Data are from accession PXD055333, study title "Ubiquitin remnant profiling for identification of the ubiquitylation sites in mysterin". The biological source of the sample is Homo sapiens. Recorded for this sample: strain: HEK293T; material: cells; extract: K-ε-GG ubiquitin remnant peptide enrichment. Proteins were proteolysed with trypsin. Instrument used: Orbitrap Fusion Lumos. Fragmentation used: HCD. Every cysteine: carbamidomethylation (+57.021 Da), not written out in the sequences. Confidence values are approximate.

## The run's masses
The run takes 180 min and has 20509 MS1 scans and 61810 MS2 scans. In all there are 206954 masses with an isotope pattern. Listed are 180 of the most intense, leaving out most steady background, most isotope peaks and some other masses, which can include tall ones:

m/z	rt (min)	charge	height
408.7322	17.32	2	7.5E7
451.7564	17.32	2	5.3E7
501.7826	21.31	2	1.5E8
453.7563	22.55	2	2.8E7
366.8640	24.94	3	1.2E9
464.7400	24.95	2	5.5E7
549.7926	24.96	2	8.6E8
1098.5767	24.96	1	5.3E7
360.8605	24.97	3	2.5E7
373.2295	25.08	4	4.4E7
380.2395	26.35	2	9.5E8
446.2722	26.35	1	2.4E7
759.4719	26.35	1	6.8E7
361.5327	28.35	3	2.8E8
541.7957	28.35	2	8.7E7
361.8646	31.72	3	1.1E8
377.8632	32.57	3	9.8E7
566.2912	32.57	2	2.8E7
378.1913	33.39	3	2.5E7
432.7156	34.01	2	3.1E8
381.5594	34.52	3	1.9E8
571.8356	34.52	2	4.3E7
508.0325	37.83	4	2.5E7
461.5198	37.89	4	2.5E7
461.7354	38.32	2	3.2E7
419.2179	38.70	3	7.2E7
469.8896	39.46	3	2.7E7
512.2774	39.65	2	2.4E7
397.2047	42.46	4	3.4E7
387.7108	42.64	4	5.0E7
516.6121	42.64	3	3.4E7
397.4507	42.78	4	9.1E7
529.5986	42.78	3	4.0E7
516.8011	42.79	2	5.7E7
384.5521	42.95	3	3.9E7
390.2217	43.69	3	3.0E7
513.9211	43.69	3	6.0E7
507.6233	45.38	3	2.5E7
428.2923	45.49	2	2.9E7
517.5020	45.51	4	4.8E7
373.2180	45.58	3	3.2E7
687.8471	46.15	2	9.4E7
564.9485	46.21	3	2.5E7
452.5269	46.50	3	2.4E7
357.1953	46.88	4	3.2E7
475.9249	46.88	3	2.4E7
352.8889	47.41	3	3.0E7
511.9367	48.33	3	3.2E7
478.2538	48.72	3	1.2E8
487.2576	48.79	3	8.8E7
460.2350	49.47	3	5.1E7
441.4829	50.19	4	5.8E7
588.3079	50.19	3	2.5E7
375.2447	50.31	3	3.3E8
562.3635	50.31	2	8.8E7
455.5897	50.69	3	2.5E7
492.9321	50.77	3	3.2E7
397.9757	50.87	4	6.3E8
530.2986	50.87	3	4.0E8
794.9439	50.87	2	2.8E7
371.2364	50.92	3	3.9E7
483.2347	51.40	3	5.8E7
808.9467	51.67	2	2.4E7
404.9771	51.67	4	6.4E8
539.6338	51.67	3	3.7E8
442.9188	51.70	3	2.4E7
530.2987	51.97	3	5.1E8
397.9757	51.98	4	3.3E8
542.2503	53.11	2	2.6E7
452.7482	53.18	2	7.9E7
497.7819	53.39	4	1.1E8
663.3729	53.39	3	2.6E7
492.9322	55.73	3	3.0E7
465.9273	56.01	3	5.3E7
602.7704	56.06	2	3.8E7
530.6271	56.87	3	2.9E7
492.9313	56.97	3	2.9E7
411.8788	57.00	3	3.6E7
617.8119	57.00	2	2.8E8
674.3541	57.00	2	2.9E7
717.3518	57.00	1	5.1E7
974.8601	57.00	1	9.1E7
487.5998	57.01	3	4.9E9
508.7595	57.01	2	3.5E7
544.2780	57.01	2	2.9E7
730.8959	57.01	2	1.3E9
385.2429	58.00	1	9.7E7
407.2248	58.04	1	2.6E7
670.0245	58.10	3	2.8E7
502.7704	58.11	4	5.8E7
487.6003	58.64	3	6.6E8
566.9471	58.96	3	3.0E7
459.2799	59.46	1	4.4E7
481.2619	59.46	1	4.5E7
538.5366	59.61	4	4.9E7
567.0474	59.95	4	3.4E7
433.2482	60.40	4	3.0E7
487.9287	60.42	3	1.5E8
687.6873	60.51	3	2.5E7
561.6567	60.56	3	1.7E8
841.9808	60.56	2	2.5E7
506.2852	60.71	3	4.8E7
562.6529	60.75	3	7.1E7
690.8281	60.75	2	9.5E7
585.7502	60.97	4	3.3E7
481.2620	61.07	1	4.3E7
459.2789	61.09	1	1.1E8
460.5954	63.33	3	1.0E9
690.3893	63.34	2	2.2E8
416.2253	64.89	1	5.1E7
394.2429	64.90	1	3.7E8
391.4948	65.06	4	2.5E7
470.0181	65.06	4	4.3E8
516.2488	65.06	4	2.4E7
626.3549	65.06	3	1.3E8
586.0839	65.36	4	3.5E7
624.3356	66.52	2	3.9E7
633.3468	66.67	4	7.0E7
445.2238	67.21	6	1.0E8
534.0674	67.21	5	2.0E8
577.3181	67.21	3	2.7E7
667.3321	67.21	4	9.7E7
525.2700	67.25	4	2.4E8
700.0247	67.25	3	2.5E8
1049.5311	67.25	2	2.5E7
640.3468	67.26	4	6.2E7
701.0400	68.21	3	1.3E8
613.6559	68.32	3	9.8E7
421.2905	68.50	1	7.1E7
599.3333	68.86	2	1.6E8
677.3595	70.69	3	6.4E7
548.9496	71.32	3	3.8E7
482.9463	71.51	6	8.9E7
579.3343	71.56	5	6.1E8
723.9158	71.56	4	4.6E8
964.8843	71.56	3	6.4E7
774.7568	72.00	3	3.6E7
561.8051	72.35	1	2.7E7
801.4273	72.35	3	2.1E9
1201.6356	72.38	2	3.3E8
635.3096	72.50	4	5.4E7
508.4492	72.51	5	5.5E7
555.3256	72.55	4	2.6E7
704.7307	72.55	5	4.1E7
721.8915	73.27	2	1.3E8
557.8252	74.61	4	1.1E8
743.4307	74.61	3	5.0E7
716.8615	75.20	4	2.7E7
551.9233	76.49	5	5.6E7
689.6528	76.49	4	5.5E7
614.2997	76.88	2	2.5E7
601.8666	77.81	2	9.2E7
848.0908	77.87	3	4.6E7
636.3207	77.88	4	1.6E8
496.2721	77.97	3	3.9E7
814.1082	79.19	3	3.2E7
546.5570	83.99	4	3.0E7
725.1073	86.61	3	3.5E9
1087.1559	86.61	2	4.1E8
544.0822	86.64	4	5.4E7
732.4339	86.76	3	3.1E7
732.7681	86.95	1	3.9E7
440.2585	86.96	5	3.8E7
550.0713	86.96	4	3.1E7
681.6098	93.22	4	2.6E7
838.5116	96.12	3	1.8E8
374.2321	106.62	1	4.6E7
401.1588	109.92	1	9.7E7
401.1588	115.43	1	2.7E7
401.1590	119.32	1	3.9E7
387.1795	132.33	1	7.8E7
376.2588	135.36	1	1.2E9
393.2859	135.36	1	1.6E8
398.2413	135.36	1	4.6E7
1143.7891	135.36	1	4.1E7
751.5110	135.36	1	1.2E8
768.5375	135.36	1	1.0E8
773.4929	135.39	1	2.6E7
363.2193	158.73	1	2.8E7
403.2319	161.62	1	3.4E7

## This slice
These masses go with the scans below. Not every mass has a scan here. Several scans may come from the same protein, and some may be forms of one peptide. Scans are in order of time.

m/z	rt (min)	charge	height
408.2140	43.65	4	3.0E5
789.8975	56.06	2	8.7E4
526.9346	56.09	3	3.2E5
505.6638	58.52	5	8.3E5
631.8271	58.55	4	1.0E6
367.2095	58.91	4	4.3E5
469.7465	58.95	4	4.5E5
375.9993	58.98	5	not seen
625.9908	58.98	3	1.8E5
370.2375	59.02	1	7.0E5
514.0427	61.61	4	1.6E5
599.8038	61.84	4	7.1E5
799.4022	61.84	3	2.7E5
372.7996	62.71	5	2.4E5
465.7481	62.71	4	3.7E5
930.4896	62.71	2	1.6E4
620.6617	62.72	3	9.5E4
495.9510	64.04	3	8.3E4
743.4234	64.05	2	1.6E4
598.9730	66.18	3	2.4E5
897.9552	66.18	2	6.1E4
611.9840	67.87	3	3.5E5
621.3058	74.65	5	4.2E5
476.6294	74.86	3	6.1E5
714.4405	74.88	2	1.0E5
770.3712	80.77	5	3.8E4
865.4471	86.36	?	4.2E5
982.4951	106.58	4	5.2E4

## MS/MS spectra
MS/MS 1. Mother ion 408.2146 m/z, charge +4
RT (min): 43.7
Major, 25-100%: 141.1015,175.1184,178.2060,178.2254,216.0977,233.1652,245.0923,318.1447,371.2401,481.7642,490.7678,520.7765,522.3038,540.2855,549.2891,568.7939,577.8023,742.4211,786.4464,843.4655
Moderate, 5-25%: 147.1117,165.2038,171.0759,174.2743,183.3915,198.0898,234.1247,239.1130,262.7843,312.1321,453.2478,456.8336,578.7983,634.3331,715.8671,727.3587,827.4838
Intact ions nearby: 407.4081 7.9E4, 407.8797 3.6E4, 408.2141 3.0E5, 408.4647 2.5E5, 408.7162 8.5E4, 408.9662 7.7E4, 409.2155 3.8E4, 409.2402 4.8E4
What each peak is:
* 371.2401 = y3
* 843.4655 = y6
* 216.0977 = b2
* 175.1184 = y1
* 481.7642 = y7-H2O 2+
* 577.8023 = y9 2+
* 568.7939 = y9-H2O 2+
* 742.4211 = y5
* 490.7678 = y7 2+
* 312.1321 = int(SSH)
* 634.3331 = y10 2+
* 198.0898 = b2-H2O
Interpretation: TNFISSHTEK(+114.04)PVR
Est. probability: 99%
Runners-up: none

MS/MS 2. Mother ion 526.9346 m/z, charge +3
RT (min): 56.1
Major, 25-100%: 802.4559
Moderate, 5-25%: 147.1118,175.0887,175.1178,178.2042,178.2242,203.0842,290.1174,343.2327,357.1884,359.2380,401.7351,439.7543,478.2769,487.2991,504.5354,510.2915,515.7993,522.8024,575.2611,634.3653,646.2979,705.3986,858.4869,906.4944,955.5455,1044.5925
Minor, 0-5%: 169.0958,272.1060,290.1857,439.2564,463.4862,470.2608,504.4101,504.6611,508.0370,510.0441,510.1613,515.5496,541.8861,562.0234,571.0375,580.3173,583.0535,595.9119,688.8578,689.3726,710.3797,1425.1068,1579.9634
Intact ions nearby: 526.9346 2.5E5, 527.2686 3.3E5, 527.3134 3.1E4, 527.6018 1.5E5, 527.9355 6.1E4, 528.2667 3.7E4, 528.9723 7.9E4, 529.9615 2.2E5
What each peak is:
* 802.4559 = y7
* 175.0887 = a2
* 634.3653 = y5
* 487.2991 = y4
* 705.3986 = y6
* 203.0842 = b2
* 357.1884 = int(NK(+114.04))
* 646.2979 = b11 2+
* 575.2611 = int(SMNK(+114.04))
* 175.1178 = y1
* 522.8024 = y8 2+
* 1044.5925 = y8
* 290.1174 = b3
* 401.7351 = y7 2+
* 359.2380 = y3
* 688.8578 = y11 2+
* 272.1060 = b3-H2O
* 169.0958 = int(PA)
Interpretation: MASMNK(+114.04)PAFQAIR
Est. probability: 99%
Runners-up: none

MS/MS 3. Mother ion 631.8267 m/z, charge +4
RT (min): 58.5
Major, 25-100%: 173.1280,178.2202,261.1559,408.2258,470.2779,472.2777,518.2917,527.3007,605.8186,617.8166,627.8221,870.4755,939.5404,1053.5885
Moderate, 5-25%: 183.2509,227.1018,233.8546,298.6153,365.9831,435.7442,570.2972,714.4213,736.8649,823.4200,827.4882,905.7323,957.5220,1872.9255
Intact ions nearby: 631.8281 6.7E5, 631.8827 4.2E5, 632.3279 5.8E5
What each peak is:
* 472.2777 = y4
* 518.2917 = y8-H2O 2+
* 605.8186 = b10 2+
* 1053.5885 = y8
* 527.3007 = y8 2+
* 827.4882 = y6
* 714.4213 = y5
* 570.2972 = b9 2+
Interpretation: KFLNEHLQEACTPELK(+114.04)PVEK
Est. probability: 90%
Runners-up: none

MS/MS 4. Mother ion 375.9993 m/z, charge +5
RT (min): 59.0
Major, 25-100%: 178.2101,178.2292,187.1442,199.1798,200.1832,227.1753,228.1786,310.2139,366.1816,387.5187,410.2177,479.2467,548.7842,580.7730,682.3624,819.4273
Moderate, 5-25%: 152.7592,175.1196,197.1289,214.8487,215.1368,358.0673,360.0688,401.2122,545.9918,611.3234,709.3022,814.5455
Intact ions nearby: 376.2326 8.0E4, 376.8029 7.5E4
What each peak is:
* 682.3624 = y6
* 310.2139 = b3-H2O
* 479.2467 = b14 3+
* 580.7730 = y10 2+
* 819.4273 = y7
* 410.2177 = y7 2+
* 187.1442 = a2
* 387.5187 = y10 3+
* 611.3234 = y5
* 197.1289 = b2-H2O
* 401.2122 = y7-H2O 2+
* 175.1196 = y1
* 215.1368 = b2
Interpretation: LTLAFGIGM(+15.99)HHAGLHER
Est. probability: 90%
Runners-up: none

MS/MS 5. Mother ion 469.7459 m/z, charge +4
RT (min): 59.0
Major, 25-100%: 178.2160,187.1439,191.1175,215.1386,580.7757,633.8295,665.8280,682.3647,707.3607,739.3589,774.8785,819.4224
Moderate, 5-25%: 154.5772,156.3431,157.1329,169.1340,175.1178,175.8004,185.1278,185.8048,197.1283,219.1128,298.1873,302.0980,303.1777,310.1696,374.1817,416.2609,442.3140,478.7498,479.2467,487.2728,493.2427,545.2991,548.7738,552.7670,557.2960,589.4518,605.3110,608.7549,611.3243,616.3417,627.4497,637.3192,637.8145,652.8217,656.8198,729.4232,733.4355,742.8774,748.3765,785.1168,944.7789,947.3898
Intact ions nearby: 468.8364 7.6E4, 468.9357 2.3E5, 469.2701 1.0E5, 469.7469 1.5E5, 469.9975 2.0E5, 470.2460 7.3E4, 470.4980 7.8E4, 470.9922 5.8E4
Same neutral mass as scan 4, in a different charge state and at about the same time. Recurring here: that scan's b2, b14 3+, y1, y5, y6, y7 and y10 2+.
What each peak is:
* 665.8280 = y12 2+
* 187.1439 = a2
* 633.8295 = y12-CH4SO 2+
* 580.7757 = y10 2+
* 215.1386 = b2
* 774.8785 = y14 2+
* 707.3607 = y13-CH4SO 2+
* 739.3589 = y13 2+
* 819.4224 = y7
* 682.3647 = y6
* 191.1175 = int(AF-CO)
* 493.2427 = y13 3+
* 197.1283 = b2-H2O
* 742.8774 = y14-CH4SO 2+
* 175.1178 = y1
* 548.7738 = y10-CH4SO 2+
* 157.1329 = int(LA-CO)
* 611.3243 = y5
* 479.2467 = b14 3+
* 637.3192 = y11 2+
* 185.1278 = int(LA)
* 652.8217 = b13-H2O 2+
* 656.8198 = y12-H2O 2+
* 219.1128 = int(AF)
* 478.7498 = y8 2+
Interpretation: LTLAFGIGM(+15.99)HHAGLHER
Est. probability: 99%
Runners-up: none

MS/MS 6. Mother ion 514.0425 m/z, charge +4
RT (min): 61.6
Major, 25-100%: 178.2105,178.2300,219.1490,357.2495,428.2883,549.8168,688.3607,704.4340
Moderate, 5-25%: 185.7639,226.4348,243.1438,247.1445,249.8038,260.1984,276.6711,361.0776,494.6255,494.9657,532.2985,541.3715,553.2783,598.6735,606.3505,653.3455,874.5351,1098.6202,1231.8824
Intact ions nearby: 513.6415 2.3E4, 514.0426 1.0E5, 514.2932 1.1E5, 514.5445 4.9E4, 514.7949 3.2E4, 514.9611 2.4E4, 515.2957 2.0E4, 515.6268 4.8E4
What each peak is:
* 357.2495 = y3
* 704.4340 = y6
* 428.2883 = y4
* 219.1490 = a2
* 541.3715 = y5
* 243.1438 = int(NK)
* 553.2783 = int(FNKY)
* 247.1445 = b2
* 874.5351 = y8
* 260.1984 = y2
Interpretation: VFNKYPTSK(+114.04)AVYIAPLK
Est. probability: 55%
Runners-up: VFNK(+114.04)YPTSKAVYIAPLK - 35%

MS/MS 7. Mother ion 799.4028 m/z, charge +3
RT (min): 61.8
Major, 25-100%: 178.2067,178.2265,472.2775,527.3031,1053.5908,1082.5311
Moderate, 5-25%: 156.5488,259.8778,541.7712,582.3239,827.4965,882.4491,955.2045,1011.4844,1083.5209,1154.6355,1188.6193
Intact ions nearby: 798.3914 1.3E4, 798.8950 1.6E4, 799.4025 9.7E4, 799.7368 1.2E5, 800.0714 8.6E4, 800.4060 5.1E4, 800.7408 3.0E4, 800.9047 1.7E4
Compared with scan 3, this peptide measures about 128.09 Da lighter. Shared peaks include that scan's y4, y6, y8 and y8 2+. Shifted by that mass, divided by the ion's charge: that scan's b10 2+ to 541.7712 (b9 2+ here).
What each peak is:
* 1053.5908 = y8
* 527.3031 = y8 2+
* 1082.5311 = b9
* 472.2775 = y4
* 582.3239 = int(PELK(+114.04))
* 1154.6355 = y9
* 1011.4844 = b8
* 882.4491 = b7
* 827.4965 = y6
* 541.7712 = b9 2+
Interpretation: FLNEHLQEACTPELK(+114.04)PVEK
Est. probability: 90%
Runners-up: none

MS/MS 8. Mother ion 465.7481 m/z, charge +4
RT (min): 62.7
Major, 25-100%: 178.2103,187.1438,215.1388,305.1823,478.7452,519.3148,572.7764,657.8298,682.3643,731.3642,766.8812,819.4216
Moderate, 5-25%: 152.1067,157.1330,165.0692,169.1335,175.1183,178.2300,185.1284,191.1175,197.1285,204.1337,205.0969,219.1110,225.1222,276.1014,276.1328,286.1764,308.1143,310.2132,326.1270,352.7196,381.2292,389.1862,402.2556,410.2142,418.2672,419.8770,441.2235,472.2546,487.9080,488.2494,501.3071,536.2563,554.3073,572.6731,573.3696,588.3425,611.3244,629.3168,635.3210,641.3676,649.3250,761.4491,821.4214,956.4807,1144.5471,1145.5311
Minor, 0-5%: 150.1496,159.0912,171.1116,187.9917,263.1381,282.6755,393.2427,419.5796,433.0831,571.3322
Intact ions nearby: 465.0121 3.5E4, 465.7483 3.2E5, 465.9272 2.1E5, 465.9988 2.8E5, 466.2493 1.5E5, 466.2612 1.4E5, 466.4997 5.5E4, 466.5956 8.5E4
Relative to scan 5, this peptide measures about 15.99 Da lighter. Recurring here: that scan's b2, y1, y5, y6, y7 and y8 2+. Moved by the same mass, divided by the ion's charge: that scan's y10 2+ to 572.7764, y11 2+ to 629.3168, y12 2+ to 657.8298, y13 2+ to 731.3642, y13 3+ to 487.9080.
What each peak is:
* 657.8298 = y12 2+
* 187.1438 = a2
* 766.8812 = y14 2+
* 731.3642 = y13 2+
* 572.7764 = y10 2+
* 819.4216 = y7
* 682.3643 = y6
* 215.1388 = b2
* 478.7452 = y8 2+
* 629.3168 = y11 2+
* 191.1175 = int(AF-CO)
* 611.3244 = y5
* 956.4807 = y8
* 157.1330 = int(LA-CO)
* 197.1285 = b2-H2O
* 185.1284 = int(LA)
* 441.2235 = y3
* 410.2142 = y7 2+
* 175.1183 = y1
* 487.9080 = y13 3+
* 1144.5471 = y10
* 419.8770 = y11 3+
* 276.1328 = int(AFG)
* 554.3073 = y4
* 286.1764 = int(TLA)
* 310.2132 = b3-H2O
* 205.0969 = int(FG)
* 219.1110 = int(AF)
* 649.3250 = y12-NH3 2+
* 326.1270 = int(GMH)
* 171.1116 = int(GI)
Interpretation: LTLAFGIGMHHAGLHER
Est. probability: 99%
Runners-up: none

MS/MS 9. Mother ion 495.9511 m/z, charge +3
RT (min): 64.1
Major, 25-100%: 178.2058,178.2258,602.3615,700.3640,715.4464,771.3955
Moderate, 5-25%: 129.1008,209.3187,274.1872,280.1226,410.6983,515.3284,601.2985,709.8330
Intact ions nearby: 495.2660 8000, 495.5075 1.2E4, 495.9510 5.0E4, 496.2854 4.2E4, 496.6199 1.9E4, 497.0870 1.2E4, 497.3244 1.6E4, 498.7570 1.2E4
What each peak is:
* 602.3615 = y5
* 771.3955 = b7
* 700.3640 = b6
* 715.4464 = y6
* 601.2985 = b5
* 515.3284 = y4
* 274.1872 = y2
Interpretation: K(+114.04)SVGDVALSQIVR
Est. probability: 99%
Runners-up: none

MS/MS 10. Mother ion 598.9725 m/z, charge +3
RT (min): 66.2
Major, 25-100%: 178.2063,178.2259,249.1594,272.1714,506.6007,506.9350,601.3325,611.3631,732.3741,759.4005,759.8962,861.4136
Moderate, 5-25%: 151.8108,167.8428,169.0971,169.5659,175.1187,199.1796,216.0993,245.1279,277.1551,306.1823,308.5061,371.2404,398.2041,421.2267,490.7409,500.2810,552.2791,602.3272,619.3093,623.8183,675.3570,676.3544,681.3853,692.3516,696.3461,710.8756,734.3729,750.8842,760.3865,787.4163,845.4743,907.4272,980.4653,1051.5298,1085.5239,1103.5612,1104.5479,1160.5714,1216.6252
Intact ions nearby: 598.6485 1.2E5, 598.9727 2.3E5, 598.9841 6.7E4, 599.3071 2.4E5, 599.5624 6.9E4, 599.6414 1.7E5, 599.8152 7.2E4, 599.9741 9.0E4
What each peak is:
* 249.1594 = a2
* 601.3325 = y5
* 861.4136 = y7
* 732.3741 = y6
* 759.8962 = y12 2+
* 272.1714 = y2
* 1103.5612 = y8
* 500.2810 = y4
* 371.2404 = y3
* 277.1551 = b2
* 1216.6252 = y9
* 750.8842 = y12-H2O 2+
* 552.2791 = y8 2+
* 175.1187 = y1
* 692.3516 = b6
* 1085.5239 = y8-H2O
Interpretation: YLNSTLK(+114.04)EMTEVPR
Est. probability: 99%
Runners-up: none

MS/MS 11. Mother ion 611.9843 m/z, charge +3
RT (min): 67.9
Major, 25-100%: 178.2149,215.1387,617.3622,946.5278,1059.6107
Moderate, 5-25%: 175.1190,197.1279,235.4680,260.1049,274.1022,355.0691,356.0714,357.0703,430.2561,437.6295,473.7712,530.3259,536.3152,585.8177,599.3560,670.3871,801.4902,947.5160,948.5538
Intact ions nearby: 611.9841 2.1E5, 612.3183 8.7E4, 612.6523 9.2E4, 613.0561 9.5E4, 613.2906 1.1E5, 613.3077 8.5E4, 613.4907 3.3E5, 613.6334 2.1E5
What each peak is:
* 617.3622 = y5
* 215.1387 = a2
* 946.5278 = y7
* 1059.6107 = y8
* 274.1022 = int(TGD)
* 473.7712 = y7 2+
* 530.3259 = y4
* 175.1190 = y1
* 585.8177 = y9-NH3 2+
* 599.3560 = y5-H2O
* 430.2561 = y6 2+
* 260.1049 = int(MQ)
Interpretation: ELTGDMQLSK(+114.04)SEILR
Est. probability: 90%
Runners-up: none

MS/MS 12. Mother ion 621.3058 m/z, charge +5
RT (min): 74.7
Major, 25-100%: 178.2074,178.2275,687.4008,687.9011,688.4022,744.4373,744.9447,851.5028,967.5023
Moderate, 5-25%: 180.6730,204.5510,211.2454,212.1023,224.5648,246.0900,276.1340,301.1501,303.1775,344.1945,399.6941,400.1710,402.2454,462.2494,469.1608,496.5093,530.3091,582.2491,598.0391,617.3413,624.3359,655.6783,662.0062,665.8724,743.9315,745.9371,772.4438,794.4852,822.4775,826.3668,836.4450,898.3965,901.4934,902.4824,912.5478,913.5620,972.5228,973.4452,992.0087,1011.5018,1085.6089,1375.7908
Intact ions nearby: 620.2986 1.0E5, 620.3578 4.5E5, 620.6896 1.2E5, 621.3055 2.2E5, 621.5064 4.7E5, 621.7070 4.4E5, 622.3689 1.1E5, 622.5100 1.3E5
What each peak is:
* 582.2491 = b5
* 972.5228 = y7
* 530.3091 = y4
* 826.3668 = b7
* 992.0087 = y16 2+
* 1085.6089 = y8
* 469.1608 = b4
* 402.2454 = y3
* 973.4452 = b8
* 772.4438 = y5
* 901.4934 = y6
* 303.1775 = y2
* 665.8724 = y10-NH3 2+
Interpretation: NCGHIPFFFPTQGHDYVLAEK(+114.04)QVQR
Est. probability: 99%
Runners-up: none

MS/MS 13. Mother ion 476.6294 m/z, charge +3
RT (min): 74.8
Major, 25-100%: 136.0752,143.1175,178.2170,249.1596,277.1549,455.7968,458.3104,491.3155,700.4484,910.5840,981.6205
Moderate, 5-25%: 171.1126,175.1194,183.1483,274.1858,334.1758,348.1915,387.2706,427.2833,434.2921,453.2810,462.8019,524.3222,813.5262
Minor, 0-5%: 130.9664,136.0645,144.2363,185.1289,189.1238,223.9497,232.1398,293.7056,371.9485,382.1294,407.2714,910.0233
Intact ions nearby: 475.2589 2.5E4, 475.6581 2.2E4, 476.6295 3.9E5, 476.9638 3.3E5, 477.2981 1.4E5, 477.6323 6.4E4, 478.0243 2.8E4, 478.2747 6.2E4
What each peak is:
* 455.7968 = y7 2+
* 910.5840 = y7
* 143.1175 = a2
* 249.1596 = int(YI-CO)
* 981.6205 = y8
* 136.0752 = immonium Y
* 277.1549 = int(YI)
* 491.3155 = y8 2+
* 458.3104 = y4
* 700.4484 = y5
* 171.1126 = b2
* 813.5262 = y6
* 175.1194 = y1
* 348.1915 = int(YIA)
* 334.1758 = b3
* 387.2706 = y3
* 274.1858 = y2
* 453.2810 = int(PLK(+114.04))
* 524.3222 = int(APLK(+114.04))
* 407.2714 = y6 2+
* 185.1289 = int(IA)
Interpretation: AVYIAPLK(+114.04)ALVR
Est. probability: 99%
Runners-up: none

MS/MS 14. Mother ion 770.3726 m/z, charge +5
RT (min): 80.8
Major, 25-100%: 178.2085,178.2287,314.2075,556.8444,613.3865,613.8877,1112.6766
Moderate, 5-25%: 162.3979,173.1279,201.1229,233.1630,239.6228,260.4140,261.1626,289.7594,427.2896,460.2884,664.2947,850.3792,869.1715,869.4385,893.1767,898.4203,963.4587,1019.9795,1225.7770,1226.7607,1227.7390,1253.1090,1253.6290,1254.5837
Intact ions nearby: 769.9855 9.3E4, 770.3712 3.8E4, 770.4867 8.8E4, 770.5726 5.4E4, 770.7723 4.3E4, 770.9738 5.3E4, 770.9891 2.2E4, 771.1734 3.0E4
What each peak is:
* 850.3792 = y6
* 1254.5837 = y10
* 233.1630 = a2
* 963.4587 = y7
* 869.4385 = y21 3+
* 664.2947 = y5
* 1253.1090 = y20 2+
* 261.1626 = b2
Interpretation: FLNEHLQEACTPELK(+114.04)PVEKTN(+0.98)GSFLWCEVEK
Est. probability: 50%
Runners-up: FLN(+0.98)EHLQEACTPELK(+114.04)PVEKTNGSFLWCEVEK - 5%

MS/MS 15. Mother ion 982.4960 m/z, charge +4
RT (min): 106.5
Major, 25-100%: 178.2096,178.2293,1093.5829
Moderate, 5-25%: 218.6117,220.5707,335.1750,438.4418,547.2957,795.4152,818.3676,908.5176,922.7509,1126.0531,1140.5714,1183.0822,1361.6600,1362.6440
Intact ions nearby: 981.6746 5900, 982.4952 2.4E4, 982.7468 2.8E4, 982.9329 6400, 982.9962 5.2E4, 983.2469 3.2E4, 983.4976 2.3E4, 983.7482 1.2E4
What each peak is:
* 1093.5829 = y9
* 795.4152 = y6
* 818.3676 = b7
* 335.1750 = y3
* 908.5176 = y7
* 547.2957 = y9 2+
Interpretation: IPYSEPMPLSFEEKPVYIQDLDEIGQLAFK(+114.04)GMK
Est. probability: 60%
Runners-up: none

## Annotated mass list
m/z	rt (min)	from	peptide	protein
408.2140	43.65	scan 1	TNFISSHTEK(+114.04)PVR	ASCC3
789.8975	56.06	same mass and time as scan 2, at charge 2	MASMNK(+114.04)PAFQAIR	ASCC3
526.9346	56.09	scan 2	MASMNK(+114.04)PAFQAIR	ASCC3
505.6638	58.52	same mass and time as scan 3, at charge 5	KFLNEHLQEACTPELK(+114.04)PVEK	ASCC3
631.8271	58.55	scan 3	KFLNEHLQEACTPELK(+114.04)PVEK	ASCC3
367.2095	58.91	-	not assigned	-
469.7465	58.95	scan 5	LTLAFGIGM(+15.99)HHAGLHER	ASCC3
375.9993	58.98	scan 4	LTLAFGIGM(+15.99)HHAGLHER	ASCC3
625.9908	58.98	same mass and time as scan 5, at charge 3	LTLAFGIGM(+15.99)HHAGLHER	ASCC3
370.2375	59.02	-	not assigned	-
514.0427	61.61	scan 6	VFNKYPTSK(+114.04)AVYIAPLK (site uncertain)	ASCC3
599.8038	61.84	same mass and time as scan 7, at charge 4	FLNEHLQEACTPELK(+114.04)PVEK	ASCC3
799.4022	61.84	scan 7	FLNEHLQEACTPELK(+114.04)PVEK	ASCC3
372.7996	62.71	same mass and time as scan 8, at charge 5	LTLAFGIGMHHAGLHER	ASCC3
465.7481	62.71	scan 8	LTLAFGIGMHHAGLHER	ASCC3
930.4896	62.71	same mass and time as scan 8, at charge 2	LTLAFGIGMHHAGLHER	ASCC3
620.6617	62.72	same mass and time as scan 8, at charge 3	LTLAFGIGMHHAGLHER	ASCC3
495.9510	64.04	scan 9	K(+114.04)SVGDVALSQIVR	ASCC3
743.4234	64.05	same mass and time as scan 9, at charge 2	K(+114.04)SVGDVALSQIVR	ASCC3
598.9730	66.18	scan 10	YLNSTLK(+114.04)EMTEVPR	ASCC3
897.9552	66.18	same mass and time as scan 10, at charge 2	YLNSTLK(+114.04)EMTEVPR	ASCC3
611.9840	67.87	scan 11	ELTGDMQLSK(+114.04)SEILR	ASCC3
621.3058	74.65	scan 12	NCGHIPFFFPTQGHDYVLAEK(+114.04)QVQR	ASCC3
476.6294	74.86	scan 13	AVYIAPLK(+114.04)ALVR	ASCC3
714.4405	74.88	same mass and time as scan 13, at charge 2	AVYIAPLK(+114.04)ALVR	ASCC3
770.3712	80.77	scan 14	FLNEHLQEACTPELK(+114.04)PVEKTN(+0.98)GSFLWCEVEK (only a guess)	ASCC3, if the peptide is right
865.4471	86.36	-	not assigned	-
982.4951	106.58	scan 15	IPYSEPMPLSFEEKPVYIQDLDEIGQLAFK(+114.04)GMK (uncertain)	ASCC3, if the peptide is right

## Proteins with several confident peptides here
- Scans 1, 2, 3, 4, 5, 6, 7, 8, 9, 10, 11, 12 and 13: 11 peptides of Activating signal cointegrator 1 complex subunit 3 (ASCC3, Q8N3C0). These scans cover residues 198-217, 230-243, 563-577, 594-606, 741-765, 1366-1386, 1473-1485, 1538-1550 and 1610-1626 of its 2202 residues. Scans 14 and 15 may belong here too.